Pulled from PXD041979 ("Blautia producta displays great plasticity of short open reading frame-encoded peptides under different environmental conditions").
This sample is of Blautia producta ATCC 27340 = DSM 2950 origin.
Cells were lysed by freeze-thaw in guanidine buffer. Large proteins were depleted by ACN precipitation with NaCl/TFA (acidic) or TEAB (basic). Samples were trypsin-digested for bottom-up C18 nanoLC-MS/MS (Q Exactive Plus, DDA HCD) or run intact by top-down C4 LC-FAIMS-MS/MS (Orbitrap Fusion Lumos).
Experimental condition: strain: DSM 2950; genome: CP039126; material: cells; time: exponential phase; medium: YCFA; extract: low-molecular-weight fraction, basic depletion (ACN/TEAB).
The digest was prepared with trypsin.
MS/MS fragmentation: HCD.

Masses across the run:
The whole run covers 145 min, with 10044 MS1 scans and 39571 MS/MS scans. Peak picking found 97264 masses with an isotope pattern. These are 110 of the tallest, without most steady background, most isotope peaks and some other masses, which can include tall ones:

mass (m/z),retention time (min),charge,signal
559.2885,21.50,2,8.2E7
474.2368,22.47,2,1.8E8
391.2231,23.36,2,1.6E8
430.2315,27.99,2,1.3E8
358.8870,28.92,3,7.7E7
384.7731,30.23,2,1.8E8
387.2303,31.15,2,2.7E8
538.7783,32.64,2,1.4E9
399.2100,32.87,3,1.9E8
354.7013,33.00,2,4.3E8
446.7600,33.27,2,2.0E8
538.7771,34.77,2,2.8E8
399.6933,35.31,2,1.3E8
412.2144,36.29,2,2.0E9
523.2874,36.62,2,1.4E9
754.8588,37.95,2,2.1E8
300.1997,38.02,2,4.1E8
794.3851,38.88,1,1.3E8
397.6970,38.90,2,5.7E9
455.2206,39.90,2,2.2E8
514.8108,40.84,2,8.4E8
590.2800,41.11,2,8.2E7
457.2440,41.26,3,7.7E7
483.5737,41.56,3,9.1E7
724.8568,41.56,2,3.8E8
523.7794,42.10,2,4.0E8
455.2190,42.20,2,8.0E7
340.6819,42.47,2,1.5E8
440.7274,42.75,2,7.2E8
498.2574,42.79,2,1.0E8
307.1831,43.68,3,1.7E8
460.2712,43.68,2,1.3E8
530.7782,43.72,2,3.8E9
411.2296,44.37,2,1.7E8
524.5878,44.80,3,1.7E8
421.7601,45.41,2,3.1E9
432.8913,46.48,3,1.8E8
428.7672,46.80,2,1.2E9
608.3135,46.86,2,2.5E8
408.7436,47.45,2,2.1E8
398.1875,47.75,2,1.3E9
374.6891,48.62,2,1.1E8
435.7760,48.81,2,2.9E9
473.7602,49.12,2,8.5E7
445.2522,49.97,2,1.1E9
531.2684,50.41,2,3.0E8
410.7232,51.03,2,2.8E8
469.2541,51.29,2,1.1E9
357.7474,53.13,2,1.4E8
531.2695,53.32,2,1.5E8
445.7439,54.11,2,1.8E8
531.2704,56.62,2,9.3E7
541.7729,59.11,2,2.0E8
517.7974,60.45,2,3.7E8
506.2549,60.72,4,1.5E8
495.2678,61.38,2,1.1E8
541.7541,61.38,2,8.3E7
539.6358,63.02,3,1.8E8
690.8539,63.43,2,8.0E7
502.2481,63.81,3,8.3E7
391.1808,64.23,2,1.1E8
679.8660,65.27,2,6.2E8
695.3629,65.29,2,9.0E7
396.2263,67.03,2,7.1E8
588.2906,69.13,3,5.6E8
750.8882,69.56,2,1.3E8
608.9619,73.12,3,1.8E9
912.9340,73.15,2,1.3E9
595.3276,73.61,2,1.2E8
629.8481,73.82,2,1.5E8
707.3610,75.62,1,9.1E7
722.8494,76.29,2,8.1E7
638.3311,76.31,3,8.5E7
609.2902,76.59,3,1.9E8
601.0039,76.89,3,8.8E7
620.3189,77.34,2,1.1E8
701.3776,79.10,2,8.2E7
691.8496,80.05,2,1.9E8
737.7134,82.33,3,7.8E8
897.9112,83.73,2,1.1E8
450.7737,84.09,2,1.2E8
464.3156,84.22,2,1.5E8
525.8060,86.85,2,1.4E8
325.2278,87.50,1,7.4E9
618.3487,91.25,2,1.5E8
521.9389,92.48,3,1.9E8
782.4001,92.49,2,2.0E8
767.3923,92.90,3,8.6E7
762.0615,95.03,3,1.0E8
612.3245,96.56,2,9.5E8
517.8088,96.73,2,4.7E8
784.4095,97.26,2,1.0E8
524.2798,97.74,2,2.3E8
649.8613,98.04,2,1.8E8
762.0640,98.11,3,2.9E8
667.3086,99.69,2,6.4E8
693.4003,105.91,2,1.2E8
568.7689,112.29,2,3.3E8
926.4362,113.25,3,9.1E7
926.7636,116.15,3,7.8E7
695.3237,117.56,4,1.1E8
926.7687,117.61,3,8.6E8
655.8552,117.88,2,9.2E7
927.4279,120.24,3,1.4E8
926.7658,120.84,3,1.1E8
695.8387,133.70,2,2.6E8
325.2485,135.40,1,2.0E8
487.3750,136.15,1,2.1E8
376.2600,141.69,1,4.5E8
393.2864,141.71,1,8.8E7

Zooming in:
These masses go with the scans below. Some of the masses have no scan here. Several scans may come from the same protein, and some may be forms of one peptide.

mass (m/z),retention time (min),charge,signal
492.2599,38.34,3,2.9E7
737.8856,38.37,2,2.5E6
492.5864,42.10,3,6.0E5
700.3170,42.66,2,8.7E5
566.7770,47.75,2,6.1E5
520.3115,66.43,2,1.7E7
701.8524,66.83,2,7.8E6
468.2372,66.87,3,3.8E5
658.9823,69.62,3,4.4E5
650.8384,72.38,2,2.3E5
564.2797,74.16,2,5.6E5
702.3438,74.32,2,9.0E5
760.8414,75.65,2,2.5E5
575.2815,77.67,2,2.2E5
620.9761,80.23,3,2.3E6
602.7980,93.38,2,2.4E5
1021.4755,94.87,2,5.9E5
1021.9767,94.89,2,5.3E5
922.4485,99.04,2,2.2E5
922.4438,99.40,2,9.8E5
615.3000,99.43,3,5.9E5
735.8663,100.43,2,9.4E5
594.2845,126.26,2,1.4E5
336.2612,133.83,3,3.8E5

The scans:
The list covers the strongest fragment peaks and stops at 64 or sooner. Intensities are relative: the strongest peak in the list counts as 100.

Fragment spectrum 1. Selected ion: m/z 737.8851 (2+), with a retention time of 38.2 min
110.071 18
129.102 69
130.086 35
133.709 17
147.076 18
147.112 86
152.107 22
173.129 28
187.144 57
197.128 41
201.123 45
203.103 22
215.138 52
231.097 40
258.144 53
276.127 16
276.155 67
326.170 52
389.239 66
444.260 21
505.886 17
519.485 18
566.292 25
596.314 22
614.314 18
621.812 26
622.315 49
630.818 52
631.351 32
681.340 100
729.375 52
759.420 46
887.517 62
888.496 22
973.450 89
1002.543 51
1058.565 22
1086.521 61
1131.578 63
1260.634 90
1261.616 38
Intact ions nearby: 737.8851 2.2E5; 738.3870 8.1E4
Assigned peaks: [(147.112, "y1 +K"), (276.155, "y2 +E"), (389.239, "y3 +L"), (759.420, "y6 +QEI"), (887.517, "y7 +K"), (444.260, "y7++"), (1002.543, "y8 +D"), (1131.578, "y9 +E"), (566.292, "y9++"), (1260.634, "y10 +E"), (630.818, "y10++"), (681.340, "y11++ +T"), (215.138, "b2 +LT"), (973.450, "b8"), (1086.521, "b9 +I"), (129.102, "y1-H2O"), (130.086, "y1-NH3"), (258.144, "y2-H2O"), (621.812, "y10-H2O++"), (197.128, "b2-H2O"), (326.170, "b3-H2O"), (187.144, "a2"), (729.375, "precursor-NH3++"), (203.103, "internal TE-CO"), (231.097, "internal TE")]
Likeliest peptide: LTEEDKQEILEK
Conf.: 99%

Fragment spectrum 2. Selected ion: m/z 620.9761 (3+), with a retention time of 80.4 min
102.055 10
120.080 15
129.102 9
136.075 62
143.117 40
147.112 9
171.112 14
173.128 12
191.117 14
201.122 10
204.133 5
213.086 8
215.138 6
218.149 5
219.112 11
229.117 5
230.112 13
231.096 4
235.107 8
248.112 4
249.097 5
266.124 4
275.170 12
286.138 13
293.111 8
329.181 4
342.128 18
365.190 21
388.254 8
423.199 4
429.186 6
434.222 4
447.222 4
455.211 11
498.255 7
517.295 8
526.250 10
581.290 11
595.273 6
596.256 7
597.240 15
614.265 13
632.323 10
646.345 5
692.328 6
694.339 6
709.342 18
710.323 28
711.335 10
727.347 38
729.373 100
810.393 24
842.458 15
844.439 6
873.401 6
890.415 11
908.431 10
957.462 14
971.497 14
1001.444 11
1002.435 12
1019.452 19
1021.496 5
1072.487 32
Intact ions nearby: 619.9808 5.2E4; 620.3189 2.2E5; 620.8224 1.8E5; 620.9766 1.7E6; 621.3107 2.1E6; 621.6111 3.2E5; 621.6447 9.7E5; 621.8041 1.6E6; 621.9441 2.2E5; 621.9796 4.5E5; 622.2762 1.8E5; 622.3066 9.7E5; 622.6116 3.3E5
Assigned peaks: [(147.112, "y1 +K"), (204.133, "y2 +G"), (275.170, "y3 +A"), (388.254, "y4 +L"), (517.295, "y5 +E"), (632.323, "y6 +D"), (729.373, "y7 +P"), (365.190, "y7++"), (842.458, "y8 +I"), (971.497, "y9 +E"), (266.124, "b2 +QH"), (429.186, "b3 +Y"), (614.265, "b5 +AN"), (727.347, "b6 +L"), (890.415, "b7 +Y"), (1019.452, "b8 +E"), (129.102, "y1-H2O"), (248.112, "b2-H2O"), (249.097, "b2-NH3"), (596.256, "b5-H2O"), (597.240, "b5-NH3"), (709.342, "b6-H2O"), (710.323, "b6-NH3"), (1001.444, "b8-H2O"), (213.086, "internal PD"), (235.107, "internal YA"), (293.111, "internal YE"), (342.128, "internal PDE"), (455.211, "internal EIPD"), (526.250, "internal PDELA"), (102.055, "Imm-E"), (136.075, "Imm-Y")]
Likeliest peptide: QHYANLYEIPDELAGK
Conf.: 99%
Looks chimeric with: GIDFTQFSEAK/2 at m/z 621.80, with b2 171.112, y2 218.149, b3 286.138, y4 434.222, y5 581.290, y7 810.393, y8 957.462, y9 1072.487

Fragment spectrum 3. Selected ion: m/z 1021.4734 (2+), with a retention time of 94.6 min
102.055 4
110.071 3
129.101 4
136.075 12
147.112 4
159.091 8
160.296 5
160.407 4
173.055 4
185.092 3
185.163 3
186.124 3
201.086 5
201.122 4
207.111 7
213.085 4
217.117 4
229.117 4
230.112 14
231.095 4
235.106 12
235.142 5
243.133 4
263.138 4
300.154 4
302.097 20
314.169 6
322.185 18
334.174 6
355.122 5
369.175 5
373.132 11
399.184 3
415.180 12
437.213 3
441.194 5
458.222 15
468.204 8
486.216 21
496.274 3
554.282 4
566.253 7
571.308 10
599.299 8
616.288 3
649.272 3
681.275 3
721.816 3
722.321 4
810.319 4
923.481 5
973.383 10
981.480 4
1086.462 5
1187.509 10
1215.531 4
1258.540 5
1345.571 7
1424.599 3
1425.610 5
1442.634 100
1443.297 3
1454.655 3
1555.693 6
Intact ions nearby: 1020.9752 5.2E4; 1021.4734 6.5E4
Assigned peaks: [(322.185, "y2 +FR"), (437.213, "y3 +D"), (566.253, "y4 +E"), (681.275, "y5 +D"), (810.319, "y6 +E"), (973.383, "y7 +Y"), (1086.462, "y8 +L"), (1187.509, "y9 +T"), (1258.540, "y10 +A"), (1345.571, "y11 +S"), (1442.634, "y12 +P"), (721.816, "y12++"), (1555.693, "y13 +I"), (300.154, "b3 +IAN[+0.9840]"), (486.216, "b5 +GE"), (599.299, "b6 +I"), (1424.599, "y12-H2O"), (1425.610, "y12-NH3"), (468.204, "b5-H2O"), (458.222, "a5"), (571.308, "a6"), (173.055, "internal N[+0.9840]G"), (185.092, "internal PS"), (243.133, "internal EI"), (302.097, "internal N[+0.9840]GE"), (373.132, "internal AN[+0.9840]GE"), (415.180, "internal N[+0.9840]GEI"), (102.055, "Imm-E"), (136.075, "Imm-Y"), (722.321, "y12++ 13C")]
Likeliest peptide: IAN[+0.9840]GEIPSATLYEDEDFR picked at isotope +1
Conf.: 90%

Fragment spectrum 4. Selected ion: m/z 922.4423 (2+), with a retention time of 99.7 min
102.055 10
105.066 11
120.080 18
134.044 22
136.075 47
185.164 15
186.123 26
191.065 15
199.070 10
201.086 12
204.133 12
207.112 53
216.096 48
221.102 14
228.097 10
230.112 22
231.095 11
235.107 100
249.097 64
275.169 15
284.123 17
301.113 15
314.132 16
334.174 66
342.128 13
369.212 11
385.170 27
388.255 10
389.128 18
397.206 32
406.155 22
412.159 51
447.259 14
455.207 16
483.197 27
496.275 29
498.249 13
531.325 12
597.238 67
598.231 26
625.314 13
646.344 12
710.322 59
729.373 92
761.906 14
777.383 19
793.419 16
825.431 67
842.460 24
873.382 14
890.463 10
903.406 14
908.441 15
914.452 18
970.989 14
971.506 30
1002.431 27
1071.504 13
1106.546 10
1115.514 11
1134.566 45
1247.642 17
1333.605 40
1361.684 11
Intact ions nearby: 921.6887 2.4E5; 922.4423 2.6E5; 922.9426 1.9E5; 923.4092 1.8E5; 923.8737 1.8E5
Against scan 2, the neutral mass is about 17.04 Da lighter. Shared peaks include scan 2's y2, y3, y4, y7, y8 and y9. Moved by the same mass: that scan's b3 to 412.159, b5 to 597.238, b6 to 710.322, b7 to 873.382, b8 to 1002.431.
Assigned peaks: [(204.133, "y2 +GK"), (275.169, "y3 +A"), (388.255, "y4 +L"), (729.373, "y7 +PDE"), (842.460, "y8 +I"), (971.506, "y9 +E"), (1134.566, "y10 +Y"), (1247.642, "y11 +L"), (1361.684, "y12 +N"), (249.097, "b2 +[-17.0265]-QH"), (412.159, "b3 +Y"), (483.197, "b4 +A"), (597.238, "b5 +N"), (710.322, "b6 +L"), (873.382, "b7 +Y"), (1002.431, "b8 +E"), (1115.514, "b9 +I"), (186.123, "y2-H2O"), (825.431, "y8-NH3"), (221.102, "a2"), (207.112, "internal YA-CO"), (235.107, "internal YA"), (342.128, "internal PDE"), (102.055, "Imm-E"), (136.075, "Imm-Y")]
Likeliest peptide: [-17.0265]-QHYANLYEIPDELAGK
Conf.: 99%

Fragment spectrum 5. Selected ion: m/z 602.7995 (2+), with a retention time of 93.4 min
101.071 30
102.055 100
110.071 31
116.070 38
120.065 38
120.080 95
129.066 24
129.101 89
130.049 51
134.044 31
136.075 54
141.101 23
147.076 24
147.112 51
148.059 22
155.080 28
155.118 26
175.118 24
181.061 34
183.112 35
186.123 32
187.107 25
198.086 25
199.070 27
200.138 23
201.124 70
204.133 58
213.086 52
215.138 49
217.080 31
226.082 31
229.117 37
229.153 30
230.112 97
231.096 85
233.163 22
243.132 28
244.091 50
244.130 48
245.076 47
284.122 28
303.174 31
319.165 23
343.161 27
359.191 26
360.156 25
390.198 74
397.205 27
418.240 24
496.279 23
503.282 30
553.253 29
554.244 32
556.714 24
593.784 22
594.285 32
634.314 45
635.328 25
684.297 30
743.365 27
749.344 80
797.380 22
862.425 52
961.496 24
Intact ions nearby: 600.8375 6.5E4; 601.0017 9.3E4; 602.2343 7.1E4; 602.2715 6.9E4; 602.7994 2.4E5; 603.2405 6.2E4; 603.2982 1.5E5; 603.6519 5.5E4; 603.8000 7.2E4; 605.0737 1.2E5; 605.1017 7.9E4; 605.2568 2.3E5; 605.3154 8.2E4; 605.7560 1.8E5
Assigned peaks: [(147.112, "y1 +K"), (204.133, "y2 +G"), (319.165, "y3 +D"), (390.198, "y4 +A"), (503.282, "y5 +I"), (634.314, "y6 +M"), (749.344, "y7 +D"), (862.425, "y8 +L"), (961.496, "y9 +V"), (244.091, "b2 +QD"), (343.161, "b3 +V"), (129.101, "y1-H2O"), (186.123, "y2-H2O"), (187.107, "y2-NH3"), (226.082, "b2-H2O"), (553.253, "b5-H2O"), (554.244, "b5-NH3"), (684.297, "b6-H2O"), (797.380, "b7-H2O"), (101.071, "a1"), (593.784, "precursor-H2O++"), (594.285, "precursor-NH3++"), (360.156, "internal LDM")]
Likeliest peptide: QDVLDMIADGK
Conf.: 99%

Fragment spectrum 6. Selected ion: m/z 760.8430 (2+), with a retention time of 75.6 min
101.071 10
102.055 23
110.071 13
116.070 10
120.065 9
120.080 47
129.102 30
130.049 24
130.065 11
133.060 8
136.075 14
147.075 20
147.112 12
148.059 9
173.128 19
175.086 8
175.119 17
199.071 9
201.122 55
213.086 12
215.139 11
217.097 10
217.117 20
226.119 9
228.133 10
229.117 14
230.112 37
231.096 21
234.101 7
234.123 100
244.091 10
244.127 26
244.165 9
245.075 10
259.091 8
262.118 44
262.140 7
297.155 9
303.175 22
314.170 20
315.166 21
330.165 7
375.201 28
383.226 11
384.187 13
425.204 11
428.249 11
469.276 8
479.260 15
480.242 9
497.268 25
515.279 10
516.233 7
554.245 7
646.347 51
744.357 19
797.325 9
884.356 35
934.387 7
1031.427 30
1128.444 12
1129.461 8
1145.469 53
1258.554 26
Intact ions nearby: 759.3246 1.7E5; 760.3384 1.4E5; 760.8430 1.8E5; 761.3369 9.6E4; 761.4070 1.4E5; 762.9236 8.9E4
Assigned peaks: [(147.112, "y1 +K"), (262.140, "y2 +D"), (425.204, "y3 +Y"), (554.245, "y4 +E"), (797.325, "y6 +NE"), (884.356, "y7 +S"), (1031.427, "y8 +F"), (1145.469, "y9 +N"), (262.118, "b2 +NF"), (375.201, "b3 +I"), (1258.554, "b10"), (129.102, "y1-H2O"), (244.127, "y2-H2O"), (1128.444, "y9-NH3"), (234.123, "a2"), (102.055, "Imm-E"), (120.080, "Imm-F"), (136.075, "Imm-Y")]
Likeliest peptide: NFINFSNEEYDK picked at isotope +1
Conf.: 99%

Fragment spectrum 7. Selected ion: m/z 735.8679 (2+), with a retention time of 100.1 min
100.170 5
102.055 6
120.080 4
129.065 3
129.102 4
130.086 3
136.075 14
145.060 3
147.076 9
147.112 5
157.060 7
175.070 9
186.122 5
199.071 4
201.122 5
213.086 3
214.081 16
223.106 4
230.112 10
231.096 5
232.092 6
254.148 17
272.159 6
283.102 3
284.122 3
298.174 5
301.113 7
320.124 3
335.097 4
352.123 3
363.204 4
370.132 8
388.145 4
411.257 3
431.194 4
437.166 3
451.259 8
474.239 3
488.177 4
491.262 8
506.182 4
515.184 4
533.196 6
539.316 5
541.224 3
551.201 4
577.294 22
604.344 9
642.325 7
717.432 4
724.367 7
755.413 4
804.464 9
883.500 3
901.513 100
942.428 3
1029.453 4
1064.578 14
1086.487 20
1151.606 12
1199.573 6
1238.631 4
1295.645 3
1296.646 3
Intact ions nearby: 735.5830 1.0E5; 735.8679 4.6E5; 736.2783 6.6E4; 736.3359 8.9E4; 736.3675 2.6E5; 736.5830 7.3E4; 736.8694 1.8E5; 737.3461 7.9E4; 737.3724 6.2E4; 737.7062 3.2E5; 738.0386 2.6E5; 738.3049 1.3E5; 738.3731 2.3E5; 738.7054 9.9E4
Assigned peaks: [(147.112, "y1 +K"), (577.294, "y5"), (724.367, "y6 +F"), (942.428, "y8 +SM"), (1086.487, "y10 +GS"), (1199.573, "y11 +I"), (272.159, "b3 +GTI"), (129.102, "y1-H2O"), (130.086, "y1-NH3"), (254.148, "b3-H2O"), (214.081, "internal GSS-H2O"), (232.092, "internal GSS"), (120.080, "Imm-F")]
Likeliest peptide: GTIIGSSMFPAFDK
Conf.: 99%

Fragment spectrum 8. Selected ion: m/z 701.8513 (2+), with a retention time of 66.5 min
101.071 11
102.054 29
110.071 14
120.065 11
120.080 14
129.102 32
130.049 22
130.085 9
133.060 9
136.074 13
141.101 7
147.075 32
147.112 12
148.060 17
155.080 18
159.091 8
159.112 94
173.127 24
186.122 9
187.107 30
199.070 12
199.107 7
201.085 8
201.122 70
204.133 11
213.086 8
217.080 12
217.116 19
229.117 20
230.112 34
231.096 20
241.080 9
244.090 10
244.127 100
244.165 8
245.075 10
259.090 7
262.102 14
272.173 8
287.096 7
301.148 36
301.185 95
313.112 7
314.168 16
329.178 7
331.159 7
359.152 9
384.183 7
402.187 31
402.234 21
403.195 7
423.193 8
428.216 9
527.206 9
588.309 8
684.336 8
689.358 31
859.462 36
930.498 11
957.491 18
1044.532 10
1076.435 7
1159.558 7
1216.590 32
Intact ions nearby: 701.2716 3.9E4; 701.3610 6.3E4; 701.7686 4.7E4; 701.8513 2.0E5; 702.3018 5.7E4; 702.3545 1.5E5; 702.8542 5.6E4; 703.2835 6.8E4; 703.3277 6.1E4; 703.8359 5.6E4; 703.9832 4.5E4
Assigned peaks: [(147.112, "y1 +K"), (204.133, "y2 +G"), (301.185, "y3 +P"), (402.234, "y4 +T"), (588.309, "y5 +W"), (689.358, "y6 +T"), (859.462, "y8 +GI"), (930.498, "y9 +A"), (1044.532, "y10 +N"), (1159.558, "y11 +D"), (1216.590, "y12 +G"), (187.107, "b2 +SV"), (244.127, "b3 +G"), (359.152, "b4 +D"), (129.102, "y1-H2O"), (130.085, "y1-NH3"), (186.122, "y2-H2O"), (527.206, "b6-NH3"), (159.112, "a2"), (331.159, "a4"), (155.080, "internal PG"), (199.107, "internal TP"), (287.096, "internal GDN"), (159.091, "Imm-W")]
Likeliest peptide: SVGDNAGITWTPGK
Conf.: 99%

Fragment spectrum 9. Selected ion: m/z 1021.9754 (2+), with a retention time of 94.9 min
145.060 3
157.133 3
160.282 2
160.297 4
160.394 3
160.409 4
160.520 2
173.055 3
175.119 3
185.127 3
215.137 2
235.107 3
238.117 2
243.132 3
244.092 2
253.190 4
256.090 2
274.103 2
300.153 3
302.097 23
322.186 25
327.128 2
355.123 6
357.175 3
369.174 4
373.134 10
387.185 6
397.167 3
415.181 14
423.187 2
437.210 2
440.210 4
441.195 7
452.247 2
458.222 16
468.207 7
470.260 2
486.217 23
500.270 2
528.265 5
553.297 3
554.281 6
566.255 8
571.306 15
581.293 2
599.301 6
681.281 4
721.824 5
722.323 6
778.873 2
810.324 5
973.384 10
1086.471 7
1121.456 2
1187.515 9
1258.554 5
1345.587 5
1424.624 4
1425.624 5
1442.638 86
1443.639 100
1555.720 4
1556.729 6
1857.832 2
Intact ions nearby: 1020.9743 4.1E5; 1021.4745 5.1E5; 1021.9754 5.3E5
Assigned peaks: [(175.119, "y1 +R"), (322.186, "y2 +F"), (437.210, "y3 +D"), (566.255, "y4 +E"), (681.281, "y5 +D"), (810.324, "y6 +E"), (973.384, "y7 +Y"), (1086.471, "y8 +L"), (1187.515, "y9 +T"), (1258.554, "y10 +A"), (1345.587, "y11 +S"), (1442.638, "y12 +P"), (721.824, "y12++"), (1555.720, "y13 +I"), (185.127, "b2 +IA"), (300.153, "b3 +N[+0.9840]"), (357.175, "b4 +G"), (486.217, "b5 +E"), (599.301, "b6 +I"), (1424.624, "y12-H2O"), (468.207, "b5-H2O"), (581.293, "b6-H2O"), (157.133, "a2"), (458.222, "a5"), (571.306, "a6"), (145.060, "internal N[+0.9840]G-CO"), (173.055, "internal N[+0.9840]G"), (215.137, "internal TL"), (243.132, "internal EI"), (244.092, "internal AN[+0.9840]G"), (302.097, "internal N[+0.9840]GE"), (373.134, "internal AN[+0.9840]GE"), (415.181, "internal N[+0.9840]GEI"), (470.260, "internal PSATL"), (722.323, "y12++ 13C"), (1425.624, "y12-H2O 13C"), (1443.639, "y12 13C"), (1556.729, "y13 13C")]
Likeliest peptide: IAN[+0.9840]GEIPSATLYEDEDFR picked at isotope +2
Conf.: 90%

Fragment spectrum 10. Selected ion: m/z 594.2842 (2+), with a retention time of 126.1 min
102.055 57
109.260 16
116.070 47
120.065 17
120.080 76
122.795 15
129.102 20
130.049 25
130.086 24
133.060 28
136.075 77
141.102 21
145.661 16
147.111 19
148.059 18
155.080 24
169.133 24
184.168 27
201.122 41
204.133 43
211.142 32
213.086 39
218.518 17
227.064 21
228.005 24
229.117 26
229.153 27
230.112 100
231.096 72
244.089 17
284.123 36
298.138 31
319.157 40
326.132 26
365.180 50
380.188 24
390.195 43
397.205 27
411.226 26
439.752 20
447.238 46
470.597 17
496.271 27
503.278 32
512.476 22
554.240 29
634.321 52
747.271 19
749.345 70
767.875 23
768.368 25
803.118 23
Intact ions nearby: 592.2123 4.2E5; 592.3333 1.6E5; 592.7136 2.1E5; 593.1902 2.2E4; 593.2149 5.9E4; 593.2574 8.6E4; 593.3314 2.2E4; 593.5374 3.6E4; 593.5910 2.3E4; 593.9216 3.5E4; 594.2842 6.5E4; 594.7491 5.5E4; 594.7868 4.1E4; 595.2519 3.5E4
Against scan 5, the neutral mass is about 17.03 Da lighter. The peaks in common include that scan's y1, y2, y3, y4, y5, y6 and y7. Moved by the same mass: that scan's b2 to 227.064, b3 to 326.132.
Assigned peaks: [(147.111, "y1 +K"), (204.133, "y2 +G"), (319.157, "y3 +D"), (390.195, "y4 +A"), (503.278, "y5 +I"), (634.321, "y6 +M"), (749.345, "y7 +D"), (227.064, "b2 +[-17.0265]-QD"), (326.132, "b3 +V"), (554.240, "b5 +LD"), (129.102, "y1-H2O"), (130.086, "y1-NH3"), (298.138, "a3"), (244.089, "internal ADG")]
Likeliest peptide: [-17.0265]-QDVLDMIADGK
Conf.: 99%

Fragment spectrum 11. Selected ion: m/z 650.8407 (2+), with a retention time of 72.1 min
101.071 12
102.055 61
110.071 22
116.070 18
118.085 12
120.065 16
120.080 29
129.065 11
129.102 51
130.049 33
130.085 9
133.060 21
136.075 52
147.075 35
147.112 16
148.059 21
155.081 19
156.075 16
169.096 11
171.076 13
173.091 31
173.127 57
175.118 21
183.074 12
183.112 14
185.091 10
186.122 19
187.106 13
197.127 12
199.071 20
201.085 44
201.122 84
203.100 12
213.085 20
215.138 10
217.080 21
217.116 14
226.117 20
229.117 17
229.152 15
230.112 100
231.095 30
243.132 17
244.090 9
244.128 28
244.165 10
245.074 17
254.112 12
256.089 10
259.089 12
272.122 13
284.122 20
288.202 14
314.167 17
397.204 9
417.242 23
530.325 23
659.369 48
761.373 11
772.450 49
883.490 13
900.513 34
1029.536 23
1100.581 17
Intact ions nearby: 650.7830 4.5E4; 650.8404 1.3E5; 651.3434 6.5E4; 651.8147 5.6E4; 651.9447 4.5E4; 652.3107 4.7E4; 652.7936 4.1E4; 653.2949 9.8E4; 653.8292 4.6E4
Assigned peaks: [(175.118, "y1 +R"), (288.202, "y2 +I"), (417.242, "y3 +E"), (530.325, "y4 +I"), (659.369, "y5 +E"), (772.450, "y6 +L"), (900.513, "y7 +Q"), (1100.581, "y9 +AE"), (201.085, "b2 +EA"), (272.122, "b3 +A"), (883.490, "y7-NH3"), (183.074, "b2-H2O"), (254.112, "b3-H2O"), (102.055, "a1"), (173.091, "a2"), (244.128, "a3"), (101.071, "Imm-Q")]
Likeliest peptide: EAAEQLEIEIR
Conf.: 99%

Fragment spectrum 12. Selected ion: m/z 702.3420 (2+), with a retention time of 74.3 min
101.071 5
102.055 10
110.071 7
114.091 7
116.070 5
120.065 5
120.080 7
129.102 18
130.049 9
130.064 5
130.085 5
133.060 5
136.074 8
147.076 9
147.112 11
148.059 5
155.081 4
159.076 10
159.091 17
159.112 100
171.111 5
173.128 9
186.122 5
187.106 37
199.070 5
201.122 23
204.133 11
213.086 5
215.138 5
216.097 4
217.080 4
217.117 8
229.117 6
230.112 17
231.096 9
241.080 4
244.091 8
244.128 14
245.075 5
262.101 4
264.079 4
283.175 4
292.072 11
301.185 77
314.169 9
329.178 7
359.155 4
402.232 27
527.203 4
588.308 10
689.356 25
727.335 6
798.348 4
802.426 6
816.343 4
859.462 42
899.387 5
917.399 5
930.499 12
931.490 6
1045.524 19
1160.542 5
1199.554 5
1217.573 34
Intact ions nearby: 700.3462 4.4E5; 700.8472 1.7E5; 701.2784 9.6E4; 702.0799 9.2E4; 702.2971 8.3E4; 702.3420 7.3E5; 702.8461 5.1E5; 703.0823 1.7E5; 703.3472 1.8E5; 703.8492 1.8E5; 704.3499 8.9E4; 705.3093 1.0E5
Compared with scan 8, this peptide measures about 0.98 Da heavier. Shared peaks include that scan's y1, y2, y3, y4, y5, y6, y8 and y9. Shifted by that mass: scan 8's y10 to 1045.524, y11 to 1160.542, y12 to 1217.573.
Assigned peaks: [(147.112, "y1 +K"), (204.133, "y2 +G"), (301.185, "y3 +P"), (402.232, "y4 +T"), (588.308, "y5 +W"), (689.356, "y6 +T"), (859.462, "y8 +GI"), (930.499, "y9 +A"), (1045.524, "y10 +N[+0.9840]"), (1160.542, "y11 +D"), (1217.573, "y12 +G"), (187.106, "b2 +SV"), (244.128, "b3 +G"), (359.155, "b4 +D"), (129.102, "y1-H2O"), (130.085, "y1-NH3"), (186.122, "y2-H2O"), (283.175, "y3-H2O"), (1199.554, "y12-H2O"), (527.203, "b6-H2O"), (159.112, "a2"), (155.081, "internal PG"), (171.111, "internal GI"), (215.138, "internal IT"), (244.091, "internal N[+0.9840]AG"), (159.091, "Imm-W")]
Likeliest peptide: SVGDN[+0.9840]AGITWTPGK
Conf.: 98%

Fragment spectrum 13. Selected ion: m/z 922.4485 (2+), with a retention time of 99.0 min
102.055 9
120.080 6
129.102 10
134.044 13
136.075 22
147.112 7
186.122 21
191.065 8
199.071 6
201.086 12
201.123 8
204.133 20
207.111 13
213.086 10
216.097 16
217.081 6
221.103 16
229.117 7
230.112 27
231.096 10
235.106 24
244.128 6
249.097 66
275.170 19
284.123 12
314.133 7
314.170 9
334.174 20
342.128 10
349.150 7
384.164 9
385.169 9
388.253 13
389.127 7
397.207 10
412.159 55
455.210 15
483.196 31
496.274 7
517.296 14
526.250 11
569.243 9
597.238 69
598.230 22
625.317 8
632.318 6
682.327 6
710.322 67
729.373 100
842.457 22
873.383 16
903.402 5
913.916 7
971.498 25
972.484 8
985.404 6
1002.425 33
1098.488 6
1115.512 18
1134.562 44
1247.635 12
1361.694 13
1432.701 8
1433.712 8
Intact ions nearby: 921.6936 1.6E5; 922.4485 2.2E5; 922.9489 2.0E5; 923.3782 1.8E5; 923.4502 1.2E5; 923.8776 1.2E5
The same precursor as scan 4. Shared peaks include that scan's y3, y4, y7, y8, y9, y10, y11 and y12.
Assigned peaks: [(147.112, "y1 +K"), (204.133, "y2 +G"), (275.170, "y3 +A"), (388.253, "y4 +L"), (517.296, "y5 +E"), (632.318, "y6 +D"), (729.373, "y7 +P"), (842.457, "y8 +I"), (971.498, "y9 +E"), (1134.562, "y10 +Y"), (1247.635, "y11 +L"), (1361.694, "y12 +N"), (249.097, "b2 +[-17.0265]-QH"), (412.159, "b3 +Y"), (483.196, "b4 +A"), (597.238, "b5 +N"), (710.322, "b6 +L"), (873.383, "b7 +Y"), (1002.425, "b8 +E"), (1115.512, "b9 +I"), (129.102, "y1-H2O"), (186.122, "y2-H2O"), (985.404, "b8-NH3"), (1098.488, "b9-NH3"), (221.103, "a2"), (384.164, "a3"), (569.243, "a5"), (682.327, "a6"), (207.111, "internal YA-CO"), (213.086, "internal PD"), (235.106, "internal YA"), (314.170, "internal ELA"), (342.128, "internal PDE"), (349.150, "internal YAN"), (455.210, "internal EIPD"), (526.250, "internal PDELA"), (102.055, "Imm-E"), (136.075, "Imm-Y")]
Likeliest peptide: [-17.0265]-QHYANLYEIPDELAGK
Conf.: 99%

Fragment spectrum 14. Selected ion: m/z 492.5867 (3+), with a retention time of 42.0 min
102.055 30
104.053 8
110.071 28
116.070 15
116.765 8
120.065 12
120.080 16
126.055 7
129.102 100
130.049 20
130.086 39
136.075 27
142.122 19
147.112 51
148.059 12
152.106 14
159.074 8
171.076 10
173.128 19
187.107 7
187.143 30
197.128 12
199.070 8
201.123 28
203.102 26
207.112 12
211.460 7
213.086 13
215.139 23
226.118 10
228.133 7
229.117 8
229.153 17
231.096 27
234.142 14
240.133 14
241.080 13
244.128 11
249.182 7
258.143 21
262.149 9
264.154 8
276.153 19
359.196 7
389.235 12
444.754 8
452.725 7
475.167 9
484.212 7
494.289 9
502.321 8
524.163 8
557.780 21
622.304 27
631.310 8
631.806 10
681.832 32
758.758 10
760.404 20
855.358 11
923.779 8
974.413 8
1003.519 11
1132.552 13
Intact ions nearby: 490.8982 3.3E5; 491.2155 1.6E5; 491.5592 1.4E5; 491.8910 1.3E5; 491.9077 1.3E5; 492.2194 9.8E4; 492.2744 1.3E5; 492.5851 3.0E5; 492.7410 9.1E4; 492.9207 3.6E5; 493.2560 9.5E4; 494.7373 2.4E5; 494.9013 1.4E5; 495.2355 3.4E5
Against scan 1, the neutral mass is about 0.98 Da heavier. Recurring here: that scan's b2, y1, y2 and y3. Shifted by that mass, divided by the ion's charge: scan 1's b8 to 974.413, y6 to 760.404, y7++ to 444.754, y8 to 1003.519, y9 to 1132.552.
Assigned peaks: [(147.112, "y1 +K"), (276.153, "y2 +E"), (389.235, "y3 +L"), (502.321, "y4 +I"), (760.404, "y6 +Q[+0.9840]E"), (444.754, "y7++ +K"), (1003.519, "y8 +D"), (1132.552, "y9 +E"), (631.310, "y10++ +E"), (681.832, "y11++ +T"), (215.139, "b2 +LT"), (974.413, "b8"), (129.102, "y1-H2O"), (130.086, "y1-NH3"), (258.143, "y2-H2O"), (557.780, "y9-H2O++"), (622.304, "y10-H2O++"), (197.128, "b2-H2O"), (187.143, "a2"), (475.167, "internal TEED"), (102.055, "Imm-E")]
Likeliest peptide: LTEEDKQ[+0.9840]EILEK
Conf.: 98%

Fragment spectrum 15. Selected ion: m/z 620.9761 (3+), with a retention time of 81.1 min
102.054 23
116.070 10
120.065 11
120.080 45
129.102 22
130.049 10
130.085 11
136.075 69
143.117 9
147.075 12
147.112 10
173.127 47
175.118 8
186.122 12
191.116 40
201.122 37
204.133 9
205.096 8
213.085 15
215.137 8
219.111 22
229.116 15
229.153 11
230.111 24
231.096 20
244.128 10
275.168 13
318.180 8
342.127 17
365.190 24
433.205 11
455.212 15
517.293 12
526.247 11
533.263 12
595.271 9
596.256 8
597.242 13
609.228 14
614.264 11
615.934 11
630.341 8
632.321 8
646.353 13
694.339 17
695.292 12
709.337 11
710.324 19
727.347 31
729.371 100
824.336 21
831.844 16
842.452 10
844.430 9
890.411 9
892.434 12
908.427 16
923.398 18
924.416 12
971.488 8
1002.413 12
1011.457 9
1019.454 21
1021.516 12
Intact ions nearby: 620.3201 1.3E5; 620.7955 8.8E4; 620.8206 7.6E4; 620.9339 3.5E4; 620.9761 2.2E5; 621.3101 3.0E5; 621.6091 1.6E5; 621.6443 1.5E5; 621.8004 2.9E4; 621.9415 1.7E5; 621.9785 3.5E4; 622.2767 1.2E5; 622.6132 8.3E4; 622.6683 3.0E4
The same precursor as scan 2. Recurring here: scan 2's y2, y3, y5, y6, y7, y7++, y8 and y9.
Assigned peaks: [(147.112, "y1 +K"), (204.133, "y2 +G"), (275.168, "y3 +A"), (517.293, "y5 +EL"), (632.321, "y6 +D"), (729.371, "y7 +P"), (365.190, "y7++"), (842.452, "y8 +I"), (971.488, "y9 +E"), (614.264, "b5"), (727.347, "b6 +L"), (890.411, "b7 +Y"), (1019.454, "b8 +E"), (129.102, "y1-H2O"), (130.085, "y1-NH3"), (186.122, "y2-H2O"), (596.256, "b5-H2O"), (597.242, "b5-NH3"), (709.337, "b6-H2O"), (710.324, "b6-NH3"), (1002.413, "b8-NH3"), (342.127, "internal PDE"), (455.212, "internal EIPD"), (526.247, "internal PDELA"), (102.054, "Imm-E"), (136.075, "Imm-Y")]
Likeliest peptide: QHYANLYEIPDELAGK
Conf.: 99%

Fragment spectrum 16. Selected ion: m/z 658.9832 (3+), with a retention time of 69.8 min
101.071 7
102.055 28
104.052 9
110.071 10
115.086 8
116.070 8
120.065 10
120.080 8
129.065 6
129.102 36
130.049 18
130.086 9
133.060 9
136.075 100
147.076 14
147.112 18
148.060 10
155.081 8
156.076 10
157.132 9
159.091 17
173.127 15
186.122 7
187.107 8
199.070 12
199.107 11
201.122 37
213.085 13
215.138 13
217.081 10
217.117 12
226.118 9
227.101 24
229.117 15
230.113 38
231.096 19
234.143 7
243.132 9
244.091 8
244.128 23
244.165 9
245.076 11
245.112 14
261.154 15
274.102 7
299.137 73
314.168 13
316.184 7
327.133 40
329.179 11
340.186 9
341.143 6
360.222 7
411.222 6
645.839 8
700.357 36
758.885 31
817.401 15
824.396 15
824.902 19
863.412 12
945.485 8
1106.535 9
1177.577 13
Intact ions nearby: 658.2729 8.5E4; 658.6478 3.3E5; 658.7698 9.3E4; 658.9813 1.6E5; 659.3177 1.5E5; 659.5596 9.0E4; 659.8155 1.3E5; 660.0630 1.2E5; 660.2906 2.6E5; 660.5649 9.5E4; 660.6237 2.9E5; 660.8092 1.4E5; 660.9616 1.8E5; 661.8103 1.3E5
Assigned peaks: [(147.112, "y1 +K"), (261.154, "y2 +N"), (360.222, "y3 +V"), (700.357, "y6 +PQD"), (863.412, "y7 +Y"), (1106.535, "y9 +DK"), (1177.577, "y10 +A"), (645.839, "y11++ +L"), (758.885, "y13++ +PE"), (824.396, "y14++ +M"), (327.133, "b2 +YY"), (129.102, "y1-H2O"), (130.086, "y1-NH3"), (244.128, "y2-NH3"), (299.137, "a2"), (199.107, "internal PE-CO"), (215.138, "internal EL-CO"), (226.118, "internal PQ"), (227.101, "internal PE"), (243.132, "internal EL"), (244.091, "internal QD"), (314.168, "internal ELA"), (340.186, "internal PEL"), (341.143, "internal PQD"), (411.222, "internal PELA"), (101.071, "Imm-Q"), (102.055, "Imm-E"), (104.052, "Imm-M"), (136.075, "Imm-Y"), (824.902, "y14++ 13C")]
Likeliest peptide: YYMPELADKYPQDVNK picked at isotope +1
Conf.: 99%

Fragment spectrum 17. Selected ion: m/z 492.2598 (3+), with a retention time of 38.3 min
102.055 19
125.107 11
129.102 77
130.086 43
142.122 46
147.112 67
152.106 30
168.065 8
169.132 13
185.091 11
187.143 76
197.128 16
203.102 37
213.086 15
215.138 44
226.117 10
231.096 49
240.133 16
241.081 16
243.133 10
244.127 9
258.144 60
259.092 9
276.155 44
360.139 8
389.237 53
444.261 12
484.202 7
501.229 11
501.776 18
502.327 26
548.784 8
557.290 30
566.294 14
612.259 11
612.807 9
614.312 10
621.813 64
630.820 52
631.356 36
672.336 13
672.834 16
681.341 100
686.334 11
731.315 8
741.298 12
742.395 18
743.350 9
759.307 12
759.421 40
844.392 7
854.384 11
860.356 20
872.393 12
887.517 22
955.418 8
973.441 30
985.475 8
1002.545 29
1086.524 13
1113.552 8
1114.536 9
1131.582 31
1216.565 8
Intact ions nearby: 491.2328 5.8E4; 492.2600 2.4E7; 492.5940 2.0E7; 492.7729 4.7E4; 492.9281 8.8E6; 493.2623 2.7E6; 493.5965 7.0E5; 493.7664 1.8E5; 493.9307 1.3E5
The same neutral mass as scan 1, at another charge and at about the same time. Recurring here: that scan's y6, y7, y7++, y8, y9, y9++, y10++ and y11++.
Assigned peaks: [(147.112, "y1 +K"), (276.155, "y2 +E"), (389.237, "y3 +L"), (502.327, "y4 +I"), (631.356, "y5 +E"), (759.421, "y6 +Q"), (887.517, "y7 +K"), (444.261, "y7++"), (1002.545, "y8 +D"), (501.776, "y8++"), (1131.582, "y9 +E"), (566.294, "y9++"), (630.820, "y10++ +E"), (681.341, "y11++ +T"), (215.138, "b2 +LT"), (844.392, "b7"), (973.441, "b8 +E"), (1086.524, "b9 +I"), (129.102, "y1-H2O"), (130.086, "y1-NH3"), (258.144, "y2-H2O"), (742.395, "y6-NH3"), (557.290, "y9-H2O++"), (621.813, "y10-H2O++"), (672.336, "y11-H2O++"), (672.834, "y11-NH3++"), (197.128, "b2-H2O"), (187.143, "a2"), (203.102, "internal TE-CO"), (213.086, "internal TE-H2O"), (231.096, "internal TE"), (241.081, "internal EE-H2O"), (243.133, "internal EI"), (244.127, "internal DK"), (259.092, "internal EE"), (360.139, "internal TEE"), (501.229, "internal EDKQ"), (102.055, "Imm-E")]
Likeliest peptide: LTEEDKQEILEK
Conf.: 99%

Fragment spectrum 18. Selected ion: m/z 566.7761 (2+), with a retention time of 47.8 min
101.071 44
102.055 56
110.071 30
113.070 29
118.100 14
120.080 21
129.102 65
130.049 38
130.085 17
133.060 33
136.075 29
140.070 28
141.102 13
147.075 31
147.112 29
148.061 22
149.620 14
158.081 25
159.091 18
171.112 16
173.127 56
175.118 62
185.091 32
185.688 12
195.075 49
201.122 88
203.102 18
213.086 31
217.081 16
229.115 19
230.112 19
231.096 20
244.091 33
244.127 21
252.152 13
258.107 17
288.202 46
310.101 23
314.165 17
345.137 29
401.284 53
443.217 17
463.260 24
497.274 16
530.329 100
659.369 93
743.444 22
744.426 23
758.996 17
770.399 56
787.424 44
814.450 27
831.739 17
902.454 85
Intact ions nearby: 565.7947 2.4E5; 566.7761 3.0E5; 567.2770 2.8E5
Assigned peaks: [(175.118, "y1 +R"), (288.202, "y2 +L"), (401.284, "y3 +L"), (530.329, "y4 +E"), (659.369, "y5 +E"), (787.424, "y6 +Q"), (902.454, "y7 +D"), (231.096, "b2 +ET"), (770.399, "y6-NH3"), (443.217, "y7-NH3++"), (213.086, "b2-H2O"), (102.055, "a1"), (203.102, "a2"), (345.137, "internal TDQ"), (101.071, "Imm-Q")]
Likeliest peptide: ETDQEELLR
Conf.: 99%

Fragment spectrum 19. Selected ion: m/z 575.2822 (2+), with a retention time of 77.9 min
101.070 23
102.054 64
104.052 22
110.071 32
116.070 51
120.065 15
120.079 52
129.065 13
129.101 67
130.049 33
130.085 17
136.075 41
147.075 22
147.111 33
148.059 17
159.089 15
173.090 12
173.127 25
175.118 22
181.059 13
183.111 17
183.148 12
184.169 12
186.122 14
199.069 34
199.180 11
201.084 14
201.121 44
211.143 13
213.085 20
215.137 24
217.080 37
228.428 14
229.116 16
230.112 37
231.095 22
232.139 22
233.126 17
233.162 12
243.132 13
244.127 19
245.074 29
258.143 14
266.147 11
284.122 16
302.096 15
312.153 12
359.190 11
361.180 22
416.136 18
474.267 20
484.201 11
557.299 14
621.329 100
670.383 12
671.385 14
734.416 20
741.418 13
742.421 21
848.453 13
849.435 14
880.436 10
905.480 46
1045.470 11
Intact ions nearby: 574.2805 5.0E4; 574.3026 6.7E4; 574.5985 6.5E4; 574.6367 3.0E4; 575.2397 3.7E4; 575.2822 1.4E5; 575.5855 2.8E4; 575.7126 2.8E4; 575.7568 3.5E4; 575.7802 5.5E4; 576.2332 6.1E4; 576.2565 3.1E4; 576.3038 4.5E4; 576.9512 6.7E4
Assigned peaks: [(175.118, "y1 +R"), (232.139, "y2 +G"), (361.180, "y3 +E"), (474.267, "y4 +L"), (621.329, "y5 +F"), (734.416, "y6 +I"), (848.453, "y7 +N"), (905.480, "y8 +G"), (245.074, "b2 +DE"), (302.096, "b3 +G"), (416.136, "b4 +N"), (217.080, "a2"), (102.054, "Imm-E"), (120.079, "Imm-F")]
Likeliest peptide: DEGNIFLEGR
Conf.: 99%

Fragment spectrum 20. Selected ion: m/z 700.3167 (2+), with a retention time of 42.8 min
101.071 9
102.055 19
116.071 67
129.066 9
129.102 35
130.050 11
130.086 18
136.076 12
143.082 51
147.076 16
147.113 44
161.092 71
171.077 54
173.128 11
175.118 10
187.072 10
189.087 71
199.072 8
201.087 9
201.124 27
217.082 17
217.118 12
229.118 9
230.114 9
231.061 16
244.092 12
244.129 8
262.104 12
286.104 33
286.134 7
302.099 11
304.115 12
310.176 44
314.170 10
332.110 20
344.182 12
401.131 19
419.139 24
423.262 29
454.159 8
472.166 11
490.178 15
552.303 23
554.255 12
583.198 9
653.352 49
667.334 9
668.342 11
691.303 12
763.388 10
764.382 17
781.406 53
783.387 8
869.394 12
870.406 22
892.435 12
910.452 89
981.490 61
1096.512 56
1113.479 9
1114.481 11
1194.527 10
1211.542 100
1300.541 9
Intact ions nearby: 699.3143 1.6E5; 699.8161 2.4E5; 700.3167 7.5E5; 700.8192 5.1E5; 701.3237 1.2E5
Assigned peaks: [(147.113, "y1 +K"), (310.176, "y2 +Y"), (423.262, "y3 +L"), (552.303, "y4 +E"), (653.352, "y5 +T"), (781.406, "y6 +Q"), (910.452, "y7 +E"), (981.490, "y8 +A"), (1096.512, "y9 +D"), (1211.542, "y10 +D"), (189.087, "b2 +ST"), (304.115, "b3 +D"), (419.139, "b4 +D"), (490.178, "b5 +A"), (129.102, "y1-H2O"), (130.086, "y1-NH3"), (764.382, "y6-NH3"), (892.435, "y7-H2O"), (1194.527, "y10-NH3"), (171.077, "b2-H2O"), (286.104, "b3-H2O"), (401.131, "b4-H2O"), (472.166, "b5-H2O"), (161.092, "a2"), (691.303, "precursor-H2O++"), (187.072, "internal DA"), (199.072, "internal TD-H2O"), (201.087, "internal AE"), (217.082, "internal TD"), (230.114, "internal QT"), (231.061, "internal DD"), (302.099, "internal DDA"), (332.110, "internal TDD"), (344.182, "internal TEL"), (101.071, "Imm-Q"), (102.055, "Imm-E"), (136.076, "Imm-Y")]
Likeliest peptide: STDDAEQTELYK
Conf.: 99%

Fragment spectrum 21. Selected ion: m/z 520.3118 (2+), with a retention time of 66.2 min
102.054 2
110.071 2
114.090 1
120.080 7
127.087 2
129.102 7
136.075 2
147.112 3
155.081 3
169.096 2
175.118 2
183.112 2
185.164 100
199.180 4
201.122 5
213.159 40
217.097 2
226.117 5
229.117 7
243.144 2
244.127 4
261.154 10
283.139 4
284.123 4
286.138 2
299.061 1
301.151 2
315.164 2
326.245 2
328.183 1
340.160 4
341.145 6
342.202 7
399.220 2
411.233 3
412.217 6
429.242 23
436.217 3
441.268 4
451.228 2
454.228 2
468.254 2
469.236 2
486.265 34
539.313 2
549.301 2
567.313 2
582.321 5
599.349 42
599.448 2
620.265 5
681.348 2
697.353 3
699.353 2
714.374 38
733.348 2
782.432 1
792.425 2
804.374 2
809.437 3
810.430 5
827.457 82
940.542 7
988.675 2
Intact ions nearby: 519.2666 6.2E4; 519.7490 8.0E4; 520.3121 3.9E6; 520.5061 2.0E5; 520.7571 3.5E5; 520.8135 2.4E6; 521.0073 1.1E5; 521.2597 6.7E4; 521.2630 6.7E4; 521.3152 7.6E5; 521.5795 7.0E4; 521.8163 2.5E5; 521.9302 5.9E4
Assigned peaks: [(147.112, "y1 +K"), (261.154, "y2 +N"), (429.242, "y4 +PA"), (486.265, "y5 +G"), (599.349, "y6 +L"), (714.374, "y7 +D"), (827.457, "y8 +L"), (940.542, "y9 +I"), (213.159, "b2 +VI"), (326.245, "b3 +L"), (441.268, "b4 +D"), (129.102, "y1-H2O"), (243.144, "y2-H2O"), (244.127, "y2-NH3"), (315.164, "y3-NH3"), (411.233, "y4-H2O"), (412.217, "y4-NH3"), (469.236, "y5-NH3"), (582.321, "y6-NH3"), (697.353, "y7-NH3"), (810.430, "y8-NH3"), (185.164, "a2"), (127.087, "internal GP-CO"), (155.081, "internal GP"), (169.096, "internal PA"), (201.122, "internal LD-CO"), (226.117, "internal GPA"), (229.117, "internal LD"), (283.139, "internal PAN"), (286.138, "internal DLG"), (340.160, "internal GPAN"), (342.202, "internal ILD"), (399.220, "internal LDLG")]
Likeliest peptide: VILDLGPANK
Conf.: 99%

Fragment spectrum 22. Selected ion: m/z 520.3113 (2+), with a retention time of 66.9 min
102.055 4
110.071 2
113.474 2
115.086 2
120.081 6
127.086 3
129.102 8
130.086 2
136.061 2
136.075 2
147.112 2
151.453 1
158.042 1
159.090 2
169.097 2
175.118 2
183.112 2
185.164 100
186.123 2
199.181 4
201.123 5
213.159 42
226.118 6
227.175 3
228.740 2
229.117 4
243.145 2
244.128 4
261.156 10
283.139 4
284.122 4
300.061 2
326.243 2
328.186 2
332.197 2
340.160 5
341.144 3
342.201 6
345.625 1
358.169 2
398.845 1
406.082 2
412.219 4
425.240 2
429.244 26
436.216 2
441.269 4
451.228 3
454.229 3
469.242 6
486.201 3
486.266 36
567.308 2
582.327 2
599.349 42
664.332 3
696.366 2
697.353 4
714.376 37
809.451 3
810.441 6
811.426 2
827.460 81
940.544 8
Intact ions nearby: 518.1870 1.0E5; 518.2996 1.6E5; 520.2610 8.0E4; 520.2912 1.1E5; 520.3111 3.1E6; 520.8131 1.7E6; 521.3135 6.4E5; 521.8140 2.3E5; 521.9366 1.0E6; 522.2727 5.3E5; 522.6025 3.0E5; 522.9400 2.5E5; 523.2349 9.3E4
Same precursor as scan 21. Recurring here: scan 21's y1, y2, y4, y5, y6, y7, y8 and y9.
Assigned peaks: [(147.112, "y1 +K"), (261.156, "y2 +N"), (429.244, "y4 +PA"), (486.266, "y5 +G"), (599.349, "y6 +L"), (714.376, "y7 +D"), (827.460, "y8 +L"), (940.544, "y9 +I"), (213.159, "b2 +VI"), (326.243, "b3 +L"), (441.269, "b4 +D"), (129.102, "y1-H2O"), (130.086, "y1-NH3"), (243.145, "y2-H2O"), (244.128, "y2-NH3"), (412.219, "y4-NH3"), (469.242, "y5-NH3"), (582.327, "y6-NH3"), (696.366, "y7-H2O"), (697.353, "y7-NH3"), (809.451, "y8-H2O"), (810.441, "y8-NH3"), (185.164, "a2"), (169.097, "internal PA"), (199.181, "internal IL-CO"), (201.123, "internal LD-CO"), (226.118, "internal GPA"), (227.175, "internal IL"), (229.117, "internal LD"), (283.139, "internal PAN"), (340.160, "internal GPAN"), (342.201, "internal ILD")]
Likeliest peptide: VILDLGPANK
Conf.: 99%

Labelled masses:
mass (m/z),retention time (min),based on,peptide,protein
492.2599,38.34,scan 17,LTEEDKQEILEK,HIT family protein (A0ABX6J881)
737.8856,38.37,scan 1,LTEEDKQEILEK,HIT family protein (A0ABX6J881)
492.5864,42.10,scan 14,LTEEDKQ[+0.9840]EILEK,HIT family protein (A0ABX6J881)
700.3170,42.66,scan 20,STDDAEQTELYK,ABC transporter substrate-binding protein (A0ABX6JJ88)
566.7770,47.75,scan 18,ETDQEELLR,Ribose/galactose/methyl galactoside import ATP-binding protein (A0ABX6JEB3)
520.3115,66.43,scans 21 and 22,VILDLGPANK,HIT family protein (A0ABX6J881)
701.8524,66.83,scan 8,SVGDNAGITWTPGK,HIT family protein (A0ABX6J881)
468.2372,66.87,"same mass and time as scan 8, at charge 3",SVGDNAGITWTPGK,HIT family protein (A0ABX6J881)
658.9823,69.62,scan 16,YYMPELADKYPQDVNK picked at isotope +1,ABC transporter substrate-binding protein (A0ABX6JJ88)
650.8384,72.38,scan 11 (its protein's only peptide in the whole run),EAAEQLEIEIR,ParB N-terminal domain-containing protein (A0ABX6JDV9) (rests on one peptide)
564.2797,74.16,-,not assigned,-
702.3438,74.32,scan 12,SVGDN[+0.9840]AGITWTPGK,HIT family protein (A0ABX6J881)
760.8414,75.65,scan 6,NFINFSNEEYDK picked at isotope +1,ABC transporter substrate-binding protein (A0ABX6JJ88)
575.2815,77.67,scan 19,DEGNIFLEGR,Ribose/galactose/methyl galactoside import ATP-binding protein (A0ABX6JEB3)
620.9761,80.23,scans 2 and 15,QHYANLYEIPDELAGK,HIT family protein (A0ABX6J881)
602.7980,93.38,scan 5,QDVLDMIADGK,ABC transporter substrate-binding protein (A0ABX6JJ88)
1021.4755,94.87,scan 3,IAN[+0.9840]GEIPSATLYEDEDFR picked at isotope +1,HIT family protein (A0ABX6J881)
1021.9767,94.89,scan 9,IAN[+0.9840]GEIPSATLYEDEDFR picked at isotope +2,HIT family protein (A0ABX6J881)
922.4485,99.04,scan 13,[-17.0265]-QHYANLYEIPDELAGK,HIT family protein (A0ABX6J881)
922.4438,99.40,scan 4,[-17.0265]-QHYANLYEIPDELAGK,HIT family protein (A0ABX6J881)
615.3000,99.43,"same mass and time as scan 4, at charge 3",[-17.0265]-QHYANLYEIPDELAGK,HIT family protein (A0ABX6J881)
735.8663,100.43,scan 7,GTIIGSSMFPAFDK,ABC transporter substrate-binding protein (A0ABX6JJ88)
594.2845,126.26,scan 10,[-17.0265]-QDVLDMIADGK,ABC transporter substrate-binding protein (A0ABX6JJ88)
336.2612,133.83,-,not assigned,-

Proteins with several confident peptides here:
- Scans 1, 2, 3, 4, 8, 9, 12, 13, 14, 15, 17, 21 and 22: 5 peptides of HIT family protein (GXM18_12455, A0ABX6J881). These scans cover residues 9-36, 45-60 and 106-131 of its 135 residues.
- Scans 5, 6, 7, 10, 16 and 20: 5 peptides of ABC transporter substrate-binding protein (GXM18_26750, A0ABX6JJ88). These scans cover residues 312-352, 445-456 and 464-475 of its 523 residues.
- Scans 18 and 19: 2 peptides of Ribose/galactose/methyl galactoside import ATP-binding protein (GXM18_24945, A0ABX6JEB3). These scans cover residues 62-71 and 488-496 of its 502 residues.